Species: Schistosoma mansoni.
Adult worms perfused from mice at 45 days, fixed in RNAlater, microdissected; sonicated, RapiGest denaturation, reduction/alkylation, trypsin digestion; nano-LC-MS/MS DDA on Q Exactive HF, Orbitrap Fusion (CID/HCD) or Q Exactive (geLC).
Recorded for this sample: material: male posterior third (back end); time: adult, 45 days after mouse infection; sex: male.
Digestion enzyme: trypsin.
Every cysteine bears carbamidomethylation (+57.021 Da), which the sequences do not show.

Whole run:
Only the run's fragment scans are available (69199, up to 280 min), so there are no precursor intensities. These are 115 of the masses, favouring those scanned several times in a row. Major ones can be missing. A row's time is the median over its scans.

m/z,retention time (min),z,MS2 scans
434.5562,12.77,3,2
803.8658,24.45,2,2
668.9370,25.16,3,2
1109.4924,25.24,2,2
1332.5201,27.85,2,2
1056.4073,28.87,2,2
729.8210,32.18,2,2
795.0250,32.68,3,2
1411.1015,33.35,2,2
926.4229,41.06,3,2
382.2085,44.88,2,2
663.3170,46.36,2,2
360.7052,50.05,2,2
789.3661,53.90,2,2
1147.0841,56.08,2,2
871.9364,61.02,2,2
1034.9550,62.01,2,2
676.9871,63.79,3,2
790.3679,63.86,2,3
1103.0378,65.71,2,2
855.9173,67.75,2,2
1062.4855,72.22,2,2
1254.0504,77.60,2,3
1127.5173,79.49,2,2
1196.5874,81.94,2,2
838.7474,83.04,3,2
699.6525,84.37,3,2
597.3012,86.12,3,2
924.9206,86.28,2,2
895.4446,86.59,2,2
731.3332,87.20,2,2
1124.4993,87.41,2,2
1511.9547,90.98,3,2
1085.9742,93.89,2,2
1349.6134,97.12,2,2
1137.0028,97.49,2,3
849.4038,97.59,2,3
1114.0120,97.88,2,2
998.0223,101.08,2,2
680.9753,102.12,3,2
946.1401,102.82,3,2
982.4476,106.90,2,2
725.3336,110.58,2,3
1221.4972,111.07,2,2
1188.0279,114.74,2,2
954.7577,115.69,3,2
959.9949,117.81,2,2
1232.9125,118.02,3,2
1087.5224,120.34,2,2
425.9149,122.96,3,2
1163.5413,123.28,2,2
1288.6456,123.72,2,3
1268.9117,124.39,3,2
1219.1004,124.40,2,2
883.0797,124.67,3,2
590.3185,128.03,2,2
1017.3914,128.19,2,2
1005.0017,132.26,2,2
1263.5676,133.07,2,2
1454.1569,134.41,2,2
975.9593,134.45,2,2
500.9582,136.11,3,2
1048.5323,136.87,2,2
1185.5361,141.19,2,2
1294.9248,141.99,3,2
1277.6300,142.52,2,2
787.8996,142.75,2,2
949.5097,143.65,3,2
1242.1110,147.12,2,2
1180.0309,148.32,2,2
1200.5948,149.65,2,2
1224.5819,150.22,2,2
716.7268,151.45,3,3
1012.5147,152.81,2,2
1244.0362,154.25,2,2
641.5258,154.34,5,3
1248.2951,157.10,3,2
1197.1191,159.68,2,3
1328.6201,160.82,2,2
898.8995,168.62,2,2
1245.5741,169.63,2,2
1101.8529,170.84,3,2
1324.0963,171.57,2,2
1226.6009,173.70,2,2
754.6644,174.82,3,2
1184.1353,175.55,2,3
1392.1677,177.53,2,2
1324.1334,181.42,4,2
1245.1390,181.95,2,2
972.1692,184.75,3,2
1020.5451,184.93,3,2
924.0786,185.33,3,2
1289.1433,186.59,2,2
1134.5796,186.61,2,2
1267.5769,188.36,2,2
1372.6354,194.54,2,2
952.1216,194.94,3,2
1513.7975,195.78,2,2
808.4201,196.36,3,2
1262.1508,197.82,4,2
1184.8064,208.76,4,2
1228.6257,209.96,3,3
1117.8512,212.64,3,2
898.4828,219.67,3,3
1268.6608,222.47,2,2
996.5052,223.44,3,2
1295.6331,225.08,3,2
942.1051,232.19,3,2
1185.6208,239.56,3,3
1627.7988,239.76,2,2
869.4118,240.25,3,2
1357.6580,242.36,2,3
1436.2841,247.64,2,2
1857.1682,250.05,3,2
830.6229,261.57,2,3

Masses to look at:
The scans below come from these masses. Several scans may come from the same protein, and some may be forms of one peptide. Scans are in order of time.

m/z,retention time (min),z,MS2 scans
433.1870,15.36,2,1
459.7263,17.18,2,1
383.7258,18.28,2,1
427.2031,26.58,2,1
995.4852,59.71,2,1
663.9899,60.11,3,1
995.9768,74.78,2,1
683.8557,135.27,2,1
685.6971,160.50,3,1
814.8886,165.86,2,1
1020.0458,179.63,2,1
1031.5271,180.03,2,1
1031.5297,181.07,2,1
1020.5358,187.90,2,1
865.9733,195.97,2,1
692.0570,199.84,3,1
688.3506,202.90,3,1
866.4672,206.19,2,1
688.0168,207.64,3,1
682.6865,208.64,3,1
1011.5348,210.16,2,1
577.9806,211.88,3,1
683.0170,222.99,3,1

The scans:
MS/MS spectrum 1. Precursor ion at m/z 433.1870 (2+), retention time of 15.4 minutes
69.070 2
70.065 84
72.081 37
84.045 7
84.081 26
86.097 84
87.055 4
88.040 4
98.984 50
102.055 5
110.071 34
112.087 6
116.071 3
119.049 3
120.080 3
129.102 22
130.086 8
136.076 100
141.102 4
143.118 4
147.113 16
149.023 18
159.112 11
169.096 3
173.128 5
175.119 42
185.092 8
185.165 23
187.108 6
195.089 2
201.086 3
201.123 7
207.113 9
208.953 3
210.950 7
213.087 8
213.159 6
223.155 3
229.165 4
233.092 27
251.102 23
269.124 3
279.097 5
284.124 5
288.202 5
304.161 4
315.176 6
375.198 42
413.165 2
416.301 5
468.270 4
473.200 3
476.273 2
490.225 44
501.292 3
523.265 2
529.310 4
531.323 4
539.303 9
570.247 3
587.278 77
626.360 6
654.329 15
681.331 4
Sequence: YDPDAER - almost certain
Peaks accounted for: 70.065 immonium P, 84.045 immonium E-H2O, 88.040 immonium D, 102.055 immonium E, 112.087 immonium R-NH3, 136.076 immonium Y, 175.119 y1+, 185.092 DP-CO internal, 201.086 AE internal, 213.087 DP internal, 251.102 a2+, 279.097 b2+, 284.124 PDA internal, 304.161 y2+, 375.198 y3+, 413.165 PDAE internal, 473.200 y4-NH3+, 490.225 y4+, 570.247 y5-NH3+, 587.278 y5+

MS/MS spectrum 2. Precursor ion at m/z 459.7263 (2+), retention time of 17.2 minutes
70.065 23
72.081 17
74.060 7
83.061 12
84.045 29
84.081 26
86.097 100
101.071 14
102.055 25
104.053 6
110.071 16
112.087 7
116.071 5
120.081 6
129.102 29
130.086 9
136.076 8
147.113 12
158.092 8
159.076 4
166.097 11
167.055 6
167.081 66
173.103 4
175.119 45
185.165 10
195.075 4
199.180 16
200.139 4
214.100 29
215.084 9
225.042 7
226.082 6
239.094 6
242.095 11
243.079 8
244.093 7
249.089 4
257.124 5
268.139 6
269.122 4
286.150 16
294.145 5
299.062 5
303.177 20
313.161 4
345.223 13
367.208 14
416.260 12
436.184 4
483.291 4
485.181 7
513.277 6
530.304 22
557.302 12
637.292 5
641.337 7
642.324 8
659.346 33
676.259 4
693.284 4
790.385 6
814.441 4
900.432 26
Sequence: QMENIQR - almost certain
Peaks accounted for: 84.045 immonium E-H2O, 86.097 immonium L/I, 101.071 a1+, 102.055 immonium E, 104.053 immonium M, 112.087 immonium R-NH3, 158.092 y1-NH3+, 175.119 y1+, 242.095 b2-H2O+, 243.079 b2-NH3+, 286.150 y2-NH3+, 303.177 y2+, 416.260 y3+, 485.181 b4-H2O+, 513.277 y4-NH3+, 530.304 y4+, 641.337 y5-H2O+, 642.324 y5-NH3+, 659.346 y5+, 790.385 y6+

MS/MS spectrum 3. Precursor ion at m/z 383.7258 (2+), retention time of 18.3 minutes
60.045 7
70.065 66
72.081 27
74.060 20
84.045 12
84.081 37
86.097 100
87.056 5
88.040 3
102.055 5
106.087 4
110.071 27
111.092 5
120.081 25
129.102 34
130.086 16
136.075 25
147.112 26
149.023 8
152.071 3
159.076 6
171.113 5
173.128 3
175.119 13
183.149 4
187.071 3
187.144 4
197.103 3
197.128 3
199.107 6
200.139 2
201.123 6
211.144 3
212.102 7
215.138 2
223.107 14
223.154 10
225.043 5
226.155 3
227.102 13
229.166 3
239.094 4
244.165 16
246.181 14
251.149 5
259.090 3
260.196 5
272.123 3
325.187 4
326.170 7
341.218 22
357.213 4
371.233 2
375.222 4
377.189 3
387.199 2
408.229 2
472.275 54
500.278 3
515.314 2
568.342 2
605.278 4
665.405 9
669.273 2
Sequence: TPNLPPK - almost certain
Peaks accounted for: 70.065 immonium P, 74.060 a1+, 84.081 immonium K-NH3, 86.097 immonium L/I, 87.056 immonium N, 129.102 y1-H2O+, 130.086 y1-NH3+, 147.112 y1+, 171.113 a2+, 199.107 b2+, 226.155 y2-H2O+, 244.165 y2+, 325.187 PNL internal, 341.218 y3+, 568.342 y5+

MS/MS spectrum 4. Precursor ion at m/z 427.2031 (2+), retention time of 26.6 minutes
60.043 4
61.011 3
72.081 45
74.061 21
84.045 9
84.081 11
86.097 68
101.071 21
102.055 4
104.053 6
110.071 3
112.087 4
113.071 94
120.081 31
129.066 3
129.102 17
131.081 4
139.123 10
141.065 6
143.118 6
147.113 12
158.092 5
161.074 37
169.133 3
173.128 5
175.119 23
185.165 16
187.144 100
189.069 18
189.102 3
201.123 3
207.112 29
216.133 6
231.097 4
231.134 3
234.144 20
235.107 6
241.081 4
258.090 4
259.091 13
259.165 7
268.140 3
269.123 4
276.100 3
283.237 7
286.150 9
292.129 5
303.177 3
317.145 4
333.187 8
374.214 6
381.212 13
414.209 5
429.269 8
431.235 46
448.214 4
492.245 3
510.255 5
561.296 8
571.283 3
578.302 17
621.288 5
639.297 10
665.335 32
Sequence: GMSFGAQR - almost certain
Peaks accounted for: 84.045 immonium Q-NH3, 101.071 immonium Q, 104.053 immonium M, 112.087 immonium R-NH3, 120.081 immonium F, 158.092 y1-NH3+, 161.074 a2+, 175.119 y1+, 189.069 b2+, 258.090 b3-H2O+, 276.100 b3+, 286.150 y2-NH3+, 292.129 SFG internal, 303.177 y2+, 374.214 y3+, 414.209 y4-NH3+, 431.235 y4+, 578.302 y5+, 665.335 y6+

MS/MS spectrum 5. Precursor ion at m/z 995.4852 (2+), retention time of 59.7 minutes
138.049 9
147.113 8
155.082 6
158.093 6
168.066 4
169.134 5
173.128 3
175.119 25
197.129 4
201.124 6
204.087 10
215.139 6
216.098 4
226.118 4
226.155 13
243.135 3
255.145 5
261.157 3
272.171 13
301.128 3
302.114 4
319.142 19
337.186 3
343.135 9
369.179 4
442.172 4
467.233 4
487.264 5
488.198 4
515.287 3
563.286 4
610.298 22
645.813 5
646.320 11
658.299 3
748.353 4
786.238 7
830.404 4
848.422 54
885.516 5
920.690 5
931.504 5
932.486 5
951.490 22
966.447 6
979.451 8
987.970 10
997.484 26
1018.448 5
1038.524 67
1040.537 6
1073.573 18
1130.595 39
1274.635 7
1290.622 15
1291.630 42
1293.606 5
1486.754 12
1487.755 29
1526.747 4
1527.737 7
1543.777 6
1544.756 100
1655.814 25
Sequence: NGFQGPVCGPKPTYSQPR - almost certain
Peaks accounted for: 158.093 y1-NH3+, 175.119 y1+, 255.145 y2-NH3+, 272.171 y2+, 301.128 b3-H2O+, 302.114 b3-NH3+, 319.142 b3+, 487.264 y4+, 645.813 y11++, 830.404 y7-H2O+, 848.422 y7+, 1073.573 y9+, 1130.595 y10+, 1290.622 y11+, 1486.754 y13+, 1526.747 y14-NH3+, 1543.777 y14+

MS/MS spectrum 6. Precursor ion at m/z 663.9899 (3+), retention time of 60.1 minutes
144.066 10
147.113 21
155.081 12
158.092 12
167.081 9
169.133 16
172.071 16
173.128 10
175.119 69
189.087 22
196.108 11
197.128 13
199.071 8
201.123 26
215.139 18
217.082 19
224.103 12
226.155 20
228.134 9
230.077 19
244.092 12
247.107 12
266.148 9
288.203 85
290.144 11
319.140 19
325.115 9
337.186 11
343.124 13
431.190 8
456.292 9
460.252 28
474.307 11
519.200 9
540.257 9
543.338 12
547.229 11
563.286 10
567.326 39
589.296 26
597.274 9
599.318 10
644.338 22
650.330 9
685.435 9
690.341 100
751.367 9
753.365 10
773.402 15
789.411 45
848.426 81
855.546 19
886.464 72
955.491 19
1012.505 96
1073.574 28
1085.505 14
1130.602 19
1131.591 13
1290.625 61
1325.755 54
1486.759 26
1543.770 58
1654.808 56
The same neutral mass as scan 5, in a different charge state and at about the same time. Recurring here: scan 5's b3+, y1+, y7+, y9+, y10+, y11+, y13+ and y14+.
Sequence: NGFQGPVCGPKPTYSQPR - almost certain
Peaks accounted for: 158.092 y1-NH3+, 172.071 b2+, 175.119 y1+, 319.140 b3+, 650.330 y5+, 751.367 y6+, 848.426 y7+, 1073.574 y9+, 1130.602 y10+, 1290.625 y11+, 1486.759 y13+, 1543.770 y14+, 1654.808 y15-NH3+

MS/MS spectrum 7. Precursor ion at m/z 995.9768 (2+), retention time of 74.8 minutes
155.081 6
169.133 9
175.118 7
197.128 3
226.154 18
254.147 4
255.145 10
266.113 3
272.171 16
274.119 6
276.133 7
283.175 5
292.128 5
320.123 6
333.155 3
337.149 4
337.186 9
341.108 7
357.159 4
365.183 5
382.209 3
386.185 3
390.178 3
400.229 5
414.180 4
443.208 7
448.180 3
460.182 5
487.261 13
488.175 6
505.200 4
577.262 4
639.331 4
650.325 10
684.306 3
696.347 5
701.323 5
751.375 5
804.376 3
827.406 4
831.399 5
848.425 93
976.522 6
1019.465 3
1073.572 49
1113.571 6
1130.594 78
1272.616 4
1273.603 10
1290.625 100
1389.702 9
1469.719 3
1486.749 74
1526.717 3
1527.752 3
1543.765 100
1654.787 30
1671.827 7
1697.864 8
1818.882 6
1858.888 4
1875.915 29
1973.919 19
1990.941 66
Relative to scan 5, the neutral mass is about 0.98 Da heavier. The peaks in common include that scan's y2+, y4+, y7+, y9+, y10+, y11+, y13+ and y14+. Shifted by that mass: scan 5's b3+ to 320.123.
Sequence: N[+0.9840]GFQGPVCGPKPTYSQPR - highly likely
Peaks accounted for: 155.081 GP internal, 169.133 PV-CO internal, 175.118 y1+, 197.128 PV internal, 226.154 PK internal, 254.147 GPV internal, 255.145 y2-NH3+, 272.171 y2+, 276.133 FQ internal, 283.175 GPK internal, 292.128 a3+, 320.123 b3+, 333.155 GFQ internal, 357.159 PVC internal, 382.209 QGPV internal, 390.178 GFQG internal, 400.229 y3+, 414.180 GPVC internal, 443.208 CGPK internal, 448.180 b4+, 487.261 y4+, 488.175 b5-NH3+, 505.200 b5+, 577.262 PTYSQ internal, 639.331 PVCGPK internal, 650.325 y5+, 701.323 b7+, 751.375 y6+, 827.406 y15-H2O++, 831.399 y7-NH3+, 848.425 y7+, 976.522 y8+, 1073.572 y9+, 1113.571 y10-NH3+, 1130.594 y10+, 1272.616 y11-H2O+, 1273.603 y11-NH3+, 1290.625 y11+, 1389.702 y12+, 1469.719 y13-NH3+, 1486.749 y13+, 1543.765 y14+, 1654.787 y15-NH3+, 1671.827 y15+, 1818.882 y16+, 1858.888 y17-NH3+, 1875.915 y17+, 1990.941 p+

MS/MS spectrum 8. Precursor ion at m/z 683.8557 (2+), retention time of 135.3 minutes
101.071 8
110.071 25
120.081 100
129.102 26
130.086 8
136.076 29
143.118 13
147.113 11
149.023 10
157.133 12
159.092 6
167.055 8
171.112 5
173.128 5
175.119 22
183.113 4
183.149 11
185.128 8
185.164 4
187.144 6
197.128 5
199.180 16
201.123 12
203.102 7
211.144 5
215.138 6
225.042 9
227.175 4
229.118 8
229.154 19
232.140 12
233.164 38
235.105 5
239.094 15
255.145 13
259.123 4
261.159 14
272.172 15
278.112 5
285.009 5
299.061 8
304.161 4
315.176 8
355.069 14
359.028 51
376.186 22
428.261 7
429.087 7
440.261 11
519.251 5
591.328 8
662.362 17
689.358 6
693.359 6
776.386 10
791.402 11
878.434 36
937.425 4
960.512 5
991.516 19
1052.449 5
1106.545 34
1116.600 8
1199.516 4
Sequence: FLDLSEAYGVPR - almost certain
Peaks accounted for: 120.081 immonium F, 136.076 immonium Y, 173.128 LS-CO internal, 175.119 y1+, 183.113 LS-H2O internal, 197.128 VP internal, 201.123 LS internal, 229.118 LD internal, 233.164 a2+, 235.105 AY internal, 255.145 y2-NH3+, 261.159 b2+, 272.172 y2+, 376.186 b3+, 428.261 y4+, 591.328 y5+, 662.362 y6+, 776.386 b7+, 791.402 y7+, 878.434 y8+, 991.516 y9+, 1106.545 y10+

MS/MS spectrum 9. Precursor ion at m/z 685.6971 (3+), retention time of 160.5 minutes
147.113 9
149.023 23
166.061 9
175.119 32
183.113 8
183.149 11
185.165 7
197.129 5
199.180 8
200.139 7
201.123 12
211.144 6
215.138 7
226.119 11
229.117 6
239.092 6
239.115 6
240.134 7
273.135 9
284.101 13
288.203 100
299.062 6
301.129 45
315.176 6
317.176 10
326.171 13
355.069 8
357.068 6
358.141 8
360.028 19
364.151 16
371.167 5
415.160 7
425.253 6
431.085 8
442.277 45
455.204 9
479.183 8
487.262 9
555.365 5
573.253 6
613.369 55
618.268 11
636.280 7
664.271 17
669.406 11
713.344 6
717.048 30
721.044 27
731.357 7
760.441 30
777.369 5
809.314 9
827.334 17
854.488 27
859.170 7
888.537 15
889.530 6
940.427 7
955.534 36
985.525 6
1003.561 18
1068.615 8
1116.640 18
Sequence: QVM[+15.9949]GWIQQLTGQNIPLGR - almost certain
Peaks accounted for: 175.119 y1+, 200.139 a2+, 358.141 b3-NH3+, 415.160 b4-NH3+, 425.253 y4-NH3+, 442.277 y4+, 555.365 y5+, 618.268 b5+, 669.406 y6+, 713.344 b6-H2O+, 731.357 b6+, 854.488 y8+, 955.534 y9+, 1068.615 y10+

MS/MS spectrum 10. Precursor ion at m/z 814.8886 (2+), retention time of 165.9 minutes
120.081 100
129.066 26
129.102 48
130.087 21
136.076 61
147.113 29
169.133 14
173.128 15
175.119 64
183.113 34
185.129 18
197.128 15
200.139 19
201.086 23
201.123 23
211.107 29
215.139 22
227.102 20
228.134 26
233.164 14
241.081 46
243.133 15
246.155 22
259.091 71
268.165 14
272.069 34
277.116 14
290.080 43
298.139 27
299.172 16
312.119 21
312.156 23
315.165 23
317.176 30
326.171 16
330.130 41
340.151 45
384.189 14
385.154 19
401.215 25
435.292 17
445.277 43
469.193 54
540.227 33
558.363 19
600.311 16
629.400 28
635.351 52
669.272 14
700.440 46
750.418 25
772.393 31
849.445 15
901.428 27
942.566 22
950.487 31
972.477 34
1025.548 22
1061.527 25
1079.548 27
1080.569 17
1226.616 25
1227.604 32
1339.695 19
Sequence: ECLFQ[+0.9840]TVDLFEAR - almost certain
Peaks accounted for: 120.081 immonium F, 175.119 y1+, 246.155 y2+, 272.069 b2-H2O+, 290.080 b2+, 385.154 b3-H2O+, 635.351 y5+, 849.445 y7+, 950.487 y8+, 1061.527 y9-H2O+, 1079.548 y9+, 1226.616 y10+, 1339.695 y11+

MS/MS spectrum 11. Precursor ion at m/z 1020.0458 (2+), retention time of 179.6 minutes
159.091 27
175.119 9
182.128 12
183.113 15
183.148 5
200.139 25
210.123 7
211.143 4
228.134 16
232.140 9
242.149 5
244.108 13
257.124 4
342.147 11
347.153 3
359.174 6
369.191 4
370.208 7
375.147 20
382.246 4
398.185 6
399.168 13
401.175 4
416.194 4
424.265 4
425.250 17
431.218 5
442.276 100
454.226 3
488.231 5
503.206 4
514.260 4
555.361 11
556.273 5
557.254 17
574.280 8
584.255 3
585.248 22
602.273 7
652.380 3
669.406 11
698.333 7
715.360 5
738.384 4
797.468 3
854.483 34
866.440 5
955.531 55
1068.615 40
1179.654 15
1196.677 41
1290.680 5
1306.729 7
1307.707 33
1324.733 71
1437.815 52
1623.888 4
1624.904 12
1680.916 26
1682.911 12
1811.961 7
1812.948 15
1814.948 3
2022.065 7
Compared with scan 9, the neutral mass is about 15.99 Da lighter. Shared peaks include scan 9's y1+, y4+, y5+, y6+, y8+, y9+ and y10+. Moved by the same mass: scan 9's b5+ to 602.273, b6+ to 715.360.
Sequence: QVMGWIQQLTGQNIPLGR - almost certain
Peaks accounted for: 159.091 immonium W, 175.119 y1+, 183.148 IP-CO internal, 200.139 a2+, 210.123 b2-H2O+, 211.143 IP internal, 228.134 b2+, 232.140 y2+, 242.149 IQ internal, 244.108 GW internal, 257.124 QQ internal, 342.147 b3-NH3+, 359.174 b3+, 370.208 IQQ internal, 375.147 MGW internal, 398.185 b4-H2O+, 399.168 b4-NH3+, 401.175 TGQN internal, 416.194 b4+, 424.265 y4-H2O+, 425.250 y4-NH3+, 442.276 y4+, 488.231 MGWI internal, 555.361 y5+, 574.280 a5+, 585.248 b5-NH3+, 602.273 b5+, 652.380 y6-NH3+, 669.406 y6+, 698.333 b6-NH3+, 715.360 b6+, 797.468 y7+, 854.483 y8+, 955.531 y9+, 1068.615 y10+, 1179.654 y11-NH3+, 1196.677 y11+, 1306.729 y12-H2O+, 1307.707 y12-NH3+, 1324.733 y12+, 1437.815 y13+, 1623.888 y14+, 1680.916 y15+, 1811.961 y16+

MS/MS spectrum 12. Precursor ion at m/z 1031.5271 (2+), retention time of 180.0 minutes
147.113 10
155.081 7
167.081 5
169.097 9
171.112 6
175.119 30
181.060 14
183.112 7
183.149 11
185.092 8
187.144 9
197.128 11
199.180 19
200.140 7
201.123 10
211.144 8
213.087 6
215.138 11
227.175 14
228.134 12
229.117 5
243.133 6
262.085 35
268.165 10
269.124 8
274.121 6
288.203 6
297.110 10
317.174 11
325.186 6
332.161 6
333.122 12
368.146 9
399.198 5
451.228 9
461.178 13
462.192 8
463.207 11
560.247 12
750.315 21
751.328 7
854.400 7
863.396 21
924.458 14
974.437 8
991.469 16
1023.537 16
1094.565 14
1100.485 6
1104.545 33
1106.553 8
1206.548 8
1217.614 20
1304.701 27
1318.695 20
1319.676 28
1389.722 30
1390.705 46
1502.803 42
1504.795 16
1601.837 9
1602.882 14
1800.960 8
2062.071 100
Sequence: NM[+15.9949]AQVLATLLQLGTECQR - almost certain
Peaks accounted for: 175.119 y1+, 262.085 b2+, 269.124 b3-CH4SO+, 333.122 b3+, 461.178 b4+, 463.207 y3+, 560.247 b5+, 750.315 y6+, 863.396 y7+, 974.437 y8-NH3+, 991.469 y8+, 1104.545 y9+, 1217.614 y10+, 1318.695 y11+, 1389.722 y12+, 1502.803 y13+, 1601.837 y14+, 1800.960 y16+

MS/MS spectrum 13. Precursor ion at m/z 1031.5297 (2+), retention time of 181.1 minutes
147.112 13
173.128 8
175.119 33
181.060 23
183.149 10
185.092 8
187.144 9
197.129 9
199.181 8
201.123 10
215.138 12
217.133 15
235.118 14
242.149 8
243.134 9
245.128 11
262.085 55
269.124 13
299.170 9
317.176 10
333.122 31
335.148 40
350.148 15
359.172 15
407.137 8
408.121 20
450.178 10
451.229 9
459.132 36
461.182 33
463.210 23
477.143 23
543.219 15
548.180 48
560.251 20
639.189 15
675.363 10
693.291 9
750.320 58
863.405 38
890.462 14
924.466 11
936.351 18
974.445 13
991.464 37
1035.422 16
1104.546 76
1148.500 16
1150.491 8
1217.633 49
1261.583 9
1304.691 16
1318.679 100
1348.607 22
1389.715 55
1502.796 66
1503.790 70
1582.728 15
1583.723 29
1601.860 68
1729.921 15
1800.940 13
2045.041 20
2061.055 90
The same precursor as scan 12. Recurring here: scan 12's y7+, y8+, y9+, y10+, y11+, y12+, y13+ and y14+.
Sequence: NM[+15.9949]AQVLATLLQLGTECQR - highly likely
Peaks accounted for: 175.119 y1+, 187.144 TL-CO internal, 197.129 TL-H2O internal, 215.138 TL internal, 242.149 LQ internal, 262.085 b2+, 269.124 b3-CH4SO+, 299.170 AQV internal, 333.122 b3+, 461.182 b4+, 463.210 y3+, 543.219 b5-NH3+, 560.251 b5+, 693.291 y5+, 750.320 y6+, 863.405 y7+, 974.445 y8-NH3+, 991.464 y8+, 1104.546 y9+, 1217.633 y10+, 1318.679 y11+, 1389.715 y12+, 1502.796 y13+, 1503.790 y13+ M+1, 1601.860 y14+, 1729.921 y15+
Probably mixed in: CYTCAFCSVPFNPHSLLVNEQDDCR/3 at m/z 1030.44, with 335.148 y2+, 450.178 y3+, 936.351 y7+, 1035.422 y8+, 1148.500 y9+, 1261.583 y10+, 1348.607 y11+, 1582.728 y13+

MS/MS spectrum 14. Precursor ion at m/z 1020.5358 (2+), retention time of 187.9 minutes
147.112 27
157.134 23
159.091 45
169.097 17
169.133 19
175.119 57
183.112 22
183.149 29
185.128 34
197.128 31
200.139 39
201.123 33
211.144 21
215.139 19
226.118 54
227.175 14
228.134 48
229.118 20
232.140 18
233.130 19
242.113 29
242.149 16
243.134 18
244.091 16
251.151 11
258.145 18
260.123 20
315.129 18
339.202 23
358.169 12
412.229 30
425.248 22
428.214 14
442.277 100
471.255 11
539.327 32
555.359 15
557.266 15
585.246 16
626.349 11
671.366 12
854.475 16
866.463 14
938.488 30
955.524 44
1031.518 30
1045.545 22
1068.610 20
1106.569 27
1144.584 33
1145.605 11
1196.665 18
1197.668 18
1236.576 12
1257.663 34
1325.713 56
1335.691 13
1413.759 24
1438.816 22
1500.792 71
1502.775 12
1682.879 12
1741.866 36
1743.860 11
Relative to scan 11, the neutral mass is about 0.98 Da heavier. Recurring here: that scan's y1+, y2+, y4+, y5+, y8+, y9+, y10+ and y11+. Moved by the same mass: that scan's y12+ to 1325.713, y13+ to 1438.816.
Sequence: QVMGWIQ[+0.9840]QLTGQNIPLGR - more likely than not / QVMGWIQQ[+0.9840]LTGQNIPLGR - less likely
These differ only in where the modification sits.
Peaks accounted for (top candidate): 159.091 immonium W, 175.119 y1+, 200.139 a2+, 228.134 b2+, 232.140 y2+, 425.248 y4-NH3+, 442.277 y4+, 555.359 y5+, 557.266 WIQ[+0.9840]Q internal, 585.246 b5-NH3+, 854.475 y8+, 938.488 y9-NH3+, 955.524 y9+, 1068.610 y10+, 1196.665 y11+, 1197.668 y11+ M+1, 1325.713 y12+, 1438.816 y13+

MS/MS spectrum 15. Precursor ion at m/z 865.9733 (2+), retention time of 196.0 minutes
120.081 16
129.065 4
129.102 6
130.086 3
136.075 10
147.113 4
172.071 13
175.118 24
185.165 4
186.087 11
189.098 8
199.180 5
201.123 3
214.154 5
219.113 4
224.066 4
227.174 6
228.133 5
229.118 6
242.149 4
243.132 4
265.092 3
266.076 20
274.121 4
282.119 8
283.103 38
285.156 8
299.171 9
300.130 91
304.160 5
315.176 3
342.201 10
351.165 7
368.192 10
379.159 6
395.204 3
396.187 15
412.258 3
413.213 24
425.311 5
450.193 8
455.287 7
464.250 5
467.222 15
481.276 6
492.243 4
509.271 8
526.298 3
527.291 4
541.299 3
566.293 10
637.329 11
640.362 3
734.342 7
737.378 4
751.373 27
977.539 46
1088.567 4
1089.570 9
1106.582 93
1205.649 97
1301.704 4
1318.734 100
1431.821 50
Sequence: NGQILVELINAVYER - almost certain
Peaks accounted for: 136.075 immonium Y, 172.071 b2+, 175.118 y1+, 186.087 GQ internal, 199.180 IL-CO internal, 201.123 VE-CO internal, 214.154 QI-CO internal, 227.174 IL internal, 228.133 IN internal, 229.118 VE internal, 242.149 QI internal, 243.132 EL internal, 282.119 b3-H2O+, 283.103 b3-NH3+, 285.156 NAV internal, 299.171 GQI internal, 300.130 b3+, 304.160 y2+, 342.201 LVE internal, 395.204 b4-H2O+, 396.187 b4-NH3+, 412.258 GQIL internal, 413.213 b4+, 450.193 y3-NH3+, 455.287 ILVE internal, 467.222 y3+, 509.271 b5-NH3+, 526.298 b5+, 566.293 y4+, 637.329 y5+, 734.342 y6-NH3+, 737.378 b7-NH3+, 751.373 y6+, 977.539 y8+, 1088.567 y9-H2O+, 1106.582 y9+, 1205.649 y10+, 1301.704 y11-NH3+, 1318.734 y11+, 1431.821 y12+

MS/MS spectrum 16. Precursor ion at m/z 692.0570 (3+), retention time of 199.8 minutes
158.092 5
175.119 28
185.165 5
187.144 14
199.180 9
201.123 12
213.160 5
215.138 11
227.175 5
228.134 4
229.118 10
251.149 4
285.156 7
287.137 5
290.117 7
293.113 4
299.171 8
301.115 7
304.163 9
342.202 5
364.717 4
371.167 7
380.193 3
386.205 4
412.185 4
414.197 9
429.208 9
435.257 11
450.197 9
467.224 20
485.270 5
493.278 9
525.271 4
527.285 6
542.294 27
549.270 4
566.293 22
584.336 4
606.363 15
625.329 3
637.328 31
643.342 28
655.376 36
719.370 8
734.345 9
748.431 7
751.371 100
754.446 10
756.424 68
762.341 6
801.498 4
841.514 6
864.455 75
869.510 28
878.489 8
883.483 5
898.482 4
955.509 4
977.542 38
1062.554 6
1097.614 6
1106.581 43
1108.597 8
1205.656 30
Relative to scan 15, the neutral mass is about 343.22 Da heavier. Shared peaks include that scan's y2+, y3+, y4+, y5+, y6+, y8+, y9+ and y10+. Moved by the same mass: that scan's b3+ to 643.342 (b6+ here), b4+ to 756.424 (b7+ here), b5+ to 869.510 (b8+ here).
Sequence: TLKN[+0.9840]GQILVELINAVYER - highly likely / TLKNGQ[+0.9840]ILVELINAVYER - less likely
These differ only in where the modification sits.
Peaks accounted for (top candidate): 158.092 y1-NH3+, 175.119 y1+, 185.165 LV-CO internal, 187.144 a2+, 199.180 IL-CO internal, 201.123 VE-CO internal, 213.160 LV internal, 215.138 b2+, 227.175 IL internal, 228.134 IN internal, 229.118 VE internal, 285.156 NAV internal, 287.137 y2-NH3+, 293.113 YE internal, 299.171 GQI internal, 301.115 N[+0.9840]GQ internal, 304.163 y2+, 342.202 LVE internal, 414.197 N[+0.9840]GQI internal, 429.208 KN[+0.9840]GQ internal, 435.257 b8++, 450.197 y3-NH3+, 467.224 y3+, 549.270 y4-NH3+, 566.293 y4+, 625.329 b6-H2O+, 637.328 y5+, 643.342 b6+, 734.345 y6-NH3+, 751.371 y6+, 756.424 b7+, 841.514 a8+, 864.455 y7+, 869.510 b8+, 977.542 y8+, 1097.614 b10+, 1106.581 y9+, 1205.656 y10+

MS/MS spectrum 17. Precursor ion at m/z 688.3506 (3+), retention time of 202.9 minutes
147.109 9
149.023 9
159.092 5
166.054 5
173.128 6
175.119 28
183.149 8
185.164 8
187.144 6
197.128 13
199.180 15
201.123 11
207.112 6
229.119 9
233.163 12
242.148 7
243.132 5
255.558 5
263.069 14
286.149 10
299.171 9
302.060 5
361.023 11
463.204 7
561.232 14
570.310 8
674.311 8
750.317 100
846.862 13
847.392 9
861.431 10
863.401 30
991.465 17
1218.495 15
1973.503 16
Against scan 13, the neutral mass is about 0.99 Da heavier. Shared peaks include that scan's y1+, y3+, y6+, y7+ and y8+. Shifted by that mass: scan 13's b2+ to 263.069, b5+ to 561.232.
Sequence: N[+0.9840]M[+15.9949]AQVLATLLQLGTECQR - highly likely
Peaks accounted for: 175.119 y1+, 242.148 LQ internal, 263.069 b2+, 286.149 y2-NH3+, 299.171 AQV internal, 463.204 y3+, 561.232 b5+, 674.311 b6+, 750.317 y6+, 863.401 y7+, 991.465 y8+

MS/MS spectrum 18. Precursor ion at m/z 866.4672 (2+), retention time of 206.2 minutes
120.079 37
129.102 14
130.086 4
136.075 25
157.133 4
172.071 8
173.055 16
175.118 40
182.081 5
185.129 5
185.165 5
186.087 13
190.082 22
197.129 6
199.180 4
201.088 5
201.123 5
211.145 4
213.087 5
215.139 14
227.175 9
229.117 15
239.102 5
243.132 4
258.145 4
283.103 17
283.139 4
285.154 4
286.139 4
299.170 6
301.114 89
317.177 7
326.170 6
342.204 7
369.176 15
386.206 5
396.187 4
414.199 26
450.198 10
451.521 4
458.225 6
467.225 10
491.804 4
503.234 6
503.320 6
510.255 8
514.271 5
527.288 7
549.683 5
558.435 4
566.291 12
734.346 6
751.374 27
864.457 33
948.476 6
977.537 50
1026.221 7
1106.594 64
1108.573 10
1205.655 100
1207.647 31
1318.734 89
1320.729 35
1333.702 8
Against scan 15, the neutral mass is about 0.99 Da heavier. Recurring here: that scan's y1+, y3+, y4+, y6+, y8+, y9+, y10+ and y11+. Moved by the same mass: that scan's b2+ to 173.055, b3+ to 301.114, b4+ to 414.199, b5+ to 527.288.
Sequence: N[+0.9840]GQILVELINAVYER - highly likely / NGQ[+0.9840]ILVELINAVYER - less likely
These differ only in where the modification sits.
Peaks accounted for (top candidate): 136.075 immonium Y, 173.055 b2+, 175.118 y1+, 186.087 GQ internal, 199.180 IL-CO internal, 201.123 VE-CO internal, 215.139 EL-CO internal, 227.175 IL internal, 229.117 VE internal, 243.132 EL internal, 283.103 b3-H2O+, 285.154 NAV internal, 299.170 GQI internal, 301.114 b3+, 342.204 LVE internal, 396.187 b4-H2O+, 414.199 b4+, 450.198 y3-NH3+, 467.225 y3+, 510.255 b5-NH3+, 527.288 b5+, 566.291 y4+, 734.346 y6-NH3+, 751.374 y6+, 864.457 y7+, 977.537 y8+, 1106.594 y9+, 1205.655 y10+, 1318.734 y11+

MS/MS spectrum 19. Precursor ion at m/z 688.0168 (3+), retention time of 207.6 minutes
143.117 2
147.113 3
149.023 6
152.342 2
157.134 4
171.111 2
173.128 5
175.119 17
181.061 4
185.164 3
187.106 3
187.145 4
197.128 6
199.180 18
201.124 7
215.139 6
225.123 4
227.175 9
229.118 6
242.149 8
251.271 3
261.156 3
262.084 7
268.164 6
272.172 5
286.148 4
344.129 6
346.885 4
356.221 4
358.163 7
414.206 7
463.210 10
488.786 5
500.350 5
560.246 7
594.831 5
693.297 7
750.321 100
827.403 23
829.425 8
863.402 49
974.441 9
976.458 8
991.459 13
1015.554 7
Same neutral mass as scan 12, in a different charge state, but 28 min later. Shared peaks include that scan's b2+, b5+, y1+, y3+, y6+, y7+ and y8+.
Sequence: NM[+15.9949]AQVLATLLQLGTECQR - highly likely
Peaks accounted for: 143.117 LG-CO internal, 171.111 LG internal, 175.119 y1+, 187.145 TL-CO internal, 197.128 TL-H2O internal, 199.180 LL-CO internal, 215.139 TL internal, 227.175 LL internal, 242.149 LQ internal, 262.084 b2+, 286.148 y2-NH3+, 463.210 y3+, 560.246 b5+, 693.297 y5+, 750.321 y6+, 827.403 b8-H2O+, 863.402 y7+, 974.441 y8-NH3+, 991.459 y8+

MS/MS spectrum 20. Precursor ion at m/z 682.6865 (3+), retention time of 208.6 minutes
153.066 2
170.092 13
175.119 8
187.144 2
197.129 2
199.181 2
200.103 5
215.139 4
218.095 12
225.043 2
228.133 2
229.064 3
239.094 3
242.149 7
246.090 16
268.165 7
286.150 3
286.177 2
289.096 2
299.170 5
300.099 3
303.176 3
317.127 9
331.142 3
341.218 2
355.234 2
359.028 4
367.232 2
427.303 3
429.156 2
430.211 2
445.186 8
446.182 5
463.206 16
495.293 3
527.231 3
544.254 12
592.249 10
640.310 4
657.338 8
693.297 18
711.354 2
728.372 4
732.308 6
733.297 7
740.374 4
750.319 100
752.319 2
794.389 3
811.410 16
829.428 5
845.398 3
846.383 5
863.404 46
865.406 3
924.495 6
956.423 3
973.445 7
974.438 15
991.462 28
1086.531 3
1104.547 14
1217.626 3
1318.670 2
Against scan 19, the neutral mass is about 15.99 Da lighter. The peaks in common include scan 19's y1+, y3+, y5+, y6+, y7+ and y8+. Moved by the same mass: that scan's b2+ to 246.090, b5+ to 544.254.
Sequence: NMAQVLATLLQLGTECQR - almost certain
Peaks accounted for: 175.119 y1+, 187.144 TL-CO internal, 197.129 TL-H2O internal, 200.103 AQ internal, 215.139 TL internal, 218.095 a2+, 228.133 QV internal, 229.064 b2-NH3+, 242.149 LQ internal, 246.090 b2+, 268.165 LAT-H2O internal, 286.150 y2-NH3+, 286.177 LAT internal, 289.096 CQ internal, 299.170 AQV internal, 300.099 b3-NH3+, 303.176 y2+, 317.127 b3+, 331.142 MAQ internal, 341.218 QVL internal, 355.234 LLQ internal, 430.211 MAQV internal, 445.186 b4+, 446.182 y3-NH3+, 463.206 y3+, 527.231 b5-NH3+, 544.254 b5+, 592.249 y4+, 640.310 b6-NH3+, 657.338 b6+, 693.297 y5+, 711.354 b7-NH3+, 728.372 b7+, 732.308 y6-H2O+, 733.297 y6-NH3+, 750.319 y6+, 811.410 b8-H2O+, 829.428 b8+, 845.398 y7-H2O+, 846.383 y7-NH3+, 863.404 y7+, 924.495 b9-H2O+, 973.445 y8-H2O+, 974.438 y8-NH3+, 991.462 y8+, 1086.531 y9-H2O+, 1104.547 y9+, 1217.626 y10+, 1318.670 y11+

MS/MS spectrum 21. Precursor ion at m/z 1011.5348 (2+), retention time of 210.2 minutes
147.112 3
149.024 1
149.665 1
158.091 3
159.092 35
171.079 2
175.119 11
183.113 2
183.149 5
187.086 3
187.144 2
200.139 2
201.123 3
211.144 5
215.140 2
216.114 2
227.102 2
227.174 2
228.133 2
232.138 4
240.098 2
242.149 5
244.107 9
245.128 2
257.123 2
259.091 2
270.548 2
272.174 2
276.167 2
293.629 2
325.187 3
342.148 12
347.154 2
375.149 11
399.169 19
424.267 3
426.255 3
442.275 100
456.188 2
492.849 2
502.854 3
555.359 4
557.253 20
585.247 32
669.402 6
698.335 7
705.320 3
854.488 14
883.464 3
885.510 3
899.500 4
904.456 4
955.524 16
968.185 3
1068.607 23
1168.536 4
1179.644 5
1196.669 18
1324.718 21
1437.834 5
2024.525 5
Compared with scan 11, the neutral mass is about 17.02 Da lighter. Shared peaks include scan 11's y5+, y6+, y8+, y9+, y10+, y11+, y12+ and y13+. Shifted by that mass: scan 11's b3+ to 342.148, b4+ to 399.169, b5+ to 585.247, b6+ to 698.335.
Sequence: [-17.0265]-QVMGWIQQLTGQNIPLGR - almost certain
Peaks accounted for: 158.091 y1-NH3+, 159.092 immonium W, 175.119 y1+, 183.113 a2+, 183.149 IP-CO internal, 187.144 LT-CO internal, 200.139 NI-CO internal, 211.144 IP internal, 215.140 LT internal, 216.114 GW-CO internal, 228.133 NI internal, 232.138 y2+, 242.149 IQ internal, 244.107 GW internal, 257.123 QQ internal, 325.187 NIP internal, 342.148 b3+, 375.149 MGW internal, 399.169 b4+, 424.267 y4-H2O+, 442.275 y4+, 555.359 y5+, 557.253 a5+, 585.247 b5+, 669.402 y6+, 698.335 b6+, 854.488 y8+, 955.524 y9+, 1068.607 y10+, 1179.644 y11-NH3+, 1196.669 y11+, 1324.718 y12+, 1437.834 y13+

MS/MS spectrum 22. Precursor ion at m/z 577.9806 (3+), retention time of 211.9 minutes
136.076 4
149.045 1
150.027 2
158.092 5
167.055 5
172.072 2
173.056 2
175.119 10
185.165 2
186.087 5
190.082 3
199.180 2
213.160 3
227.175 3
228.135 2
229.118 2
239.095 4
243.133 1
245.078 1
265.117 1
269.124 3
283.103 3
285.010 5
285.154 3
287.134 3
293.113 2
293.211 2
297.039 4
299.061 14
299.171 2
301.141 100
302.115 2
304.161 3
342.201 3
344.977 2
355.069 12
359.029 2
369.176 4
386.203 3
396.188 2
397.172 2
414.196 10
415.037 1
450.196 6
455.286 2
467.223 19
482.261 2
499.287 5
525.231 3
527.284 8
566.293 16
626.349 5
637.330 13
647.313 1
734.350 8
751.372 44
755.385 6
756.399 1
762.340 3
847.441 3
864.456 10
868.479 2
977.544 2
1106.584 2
The same neutral mass as scan 18, at another charge, but 6 min later. Shared peaks include that scan's b5+, y1+, y3+, y4+, y6+, y7+, y8+ and y9+.
Sequence: N[+0.9840]GQILVELINAVYER - highly likely
Peaks accounted for: 136.076 immonium Y, 158.092 y1-NH3+, 173.056 b2+, 175.119 y1+, 185.165 LV-CO internal, 186.087 GQ internal, 199.180 IL-CO internal, 213.160 LV internal, 227.175 IL internal, 228.135 IN internal, 229.118 VE internal, 243.133 EL internal, 265.117 YE-CO internal, 283.103 b3-H2O+, 285.154 NAV internal, 287.134 y2-NH3+, 293.113 YE internal, 299.171 GQI internal, 304.161 y2+, 342.201 LVE internal, 386.203 a4+, 396.188 b4-H2O+, 397.172 b4-NH3+, 414.196 b4+, 450.196 y3-NH3+, 455.286 ILVE internal, 467.223 y3+, 499.287 a5+, 527.284 b5+, 566.293 y4+, 626.349 b6+, 637.330 y5+, 734.350 y6-NH3+, 751.372 y6+, 755.385 b7+, 864.456 y7+, 868.479 b8+, 977.544 y8+, 1106.584 y9+

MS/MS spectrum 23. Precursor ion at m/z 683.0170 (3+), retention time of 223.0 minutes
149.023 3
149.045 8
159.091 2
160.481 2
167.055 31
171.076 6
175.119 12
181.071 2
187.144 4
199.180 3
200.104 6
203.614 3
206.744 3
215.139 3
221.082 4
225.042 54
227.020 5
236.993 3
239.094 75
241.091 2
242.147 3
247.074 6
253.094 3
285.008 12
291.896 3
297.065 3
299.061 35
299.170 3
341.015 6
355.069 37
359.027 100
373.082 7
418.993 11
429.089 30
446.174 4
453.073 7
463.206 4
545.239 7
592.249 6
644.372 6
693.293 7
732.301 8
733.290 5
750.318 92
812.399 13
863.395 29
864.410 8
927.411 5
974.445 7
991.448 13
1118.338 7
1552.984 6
Compared with scan 20, the neutral mass is about 0.99 Da heavier. Recurring here: scan 20's y1+, y3+, y4+, y5+, y6+, y7+ and y8+. Shifted by that mass: that scan's b2+ to 247.074, b4+ to 446.174, b5+ to 545.239.
Sequence: N[+0.9840]MAQVLATLLQLGTECQR - highly likely
Peaks accounted for: 175.119 y1+, 247.074 b2+, 299.170 AQV internal, 446.174 b4+, 463.206 y3+, 545.239 b5+, 592.249 y4+, 693.293 y5+, 732.301 y6-H2O+, 733.290 y6-NH3+, 750.318 y6+, 812.399 b8-H2O+, 863.395 y7+, 974.445 y8-NH3+, 991.448 y8+

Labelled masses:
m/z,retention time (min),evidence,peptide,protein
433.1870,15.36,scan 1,YDPDAER,Calponin (A0A3Q0KL35)
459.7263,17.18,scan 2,QMENIQR,Calponin (A0A3Q0KL35)
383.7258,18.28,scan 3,TPNLPPK,Calponin (A0A3Q0KL35)
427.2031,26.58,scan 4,GMSFGAQR,Calponin (A0A3Q0KL35)
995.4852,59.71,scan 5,NGFQGPVCGPKPTYSQPR,Calponin (A0A3Q0KL35)
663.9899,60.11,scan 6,NGFQGPVCGPKPTYSQPR,Calponin (A0A3Q0KL35)
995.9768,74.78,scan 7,N[+0.9840]GFQGPVCGPKPTYSQPR,Calponin (A0A3Q0KL35)
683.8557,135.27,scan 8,FLDLSEAYGVPR,Calponin (A0A3Q0KL35)
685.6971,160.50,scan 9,QVM[+15.9949]GWIQQLTGQNIPLGR,Calponin (A0A3Q0KL35)
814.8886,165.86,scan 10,ECLFQ[+0.9840]TVDLFEAR,Calponin (A0A3Q0KL35)
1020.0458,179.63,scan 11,QVMGWIQQLTGQNIPLGR,Calponin (A0A3Q0KL35)
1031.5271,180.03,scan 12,NM[+15.9949]AQVLATLLQLGTECQR,Calponin (A0A3Q0KL35)
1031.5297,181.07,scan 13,NM[+15.9949]AQVLATLLQLGTECQR,Calponin (A0A3Q0KL35)
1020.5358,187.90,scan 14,QVMGWIQ[+0.9840]QLTGQNIPLGR (site uncertain),Calponin (A0A3Q0KL35)
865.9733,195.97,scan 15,NGQILVELINAVYER,Calponin (A0A3Q0KL35)
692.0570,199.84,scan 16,TLKN[+0.9840]GQILVELINAVYER (site uncertain),Calponin (A0A3Q0KL35)
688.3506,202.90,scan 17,N[+0.9840]M[+15.9949]AQVLATLLQLGTECQR,Calponin (A0A3Q0KL35)
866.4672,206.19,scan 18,N[+0.9840]GQILVELINAVYER (site uncertain),Calponin (A0A3Q0KL35)
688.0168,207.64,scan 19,NM[+15.9949]AQVLATLLQLGTECQR,Calponin (A0A3Q0KL35)
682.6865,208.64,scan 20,NMAQVLATLLQLGTECQR,Calponin (A0A3Q0KL35)
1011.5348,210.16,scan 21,[-17.0265]-QVMGWIQQLTGQNIPLGR,Calponin (A0A3Q0KL35)
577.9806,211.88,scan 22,N[+0.9840]GQILVELINAVYER,Calponin (A0A3Q0KL35)
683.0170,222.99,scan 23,N[+0.9840]MAQVLATLLQLGTECQR,Calponin (A0A3Q0KL35)

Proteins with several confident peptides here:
- Scans 1, 2, 3, 4, 5, 6, 7, 8, 9, 10, 11, 12, 13, 14, 15, 16, 17, 18, 19, 20, 21, 22 and 23: 11 peptides of Calponin (A0A3Q0KL35). These scans cover residues 22-46, 52-76, 95-162 and 190-197 of its 361 residues.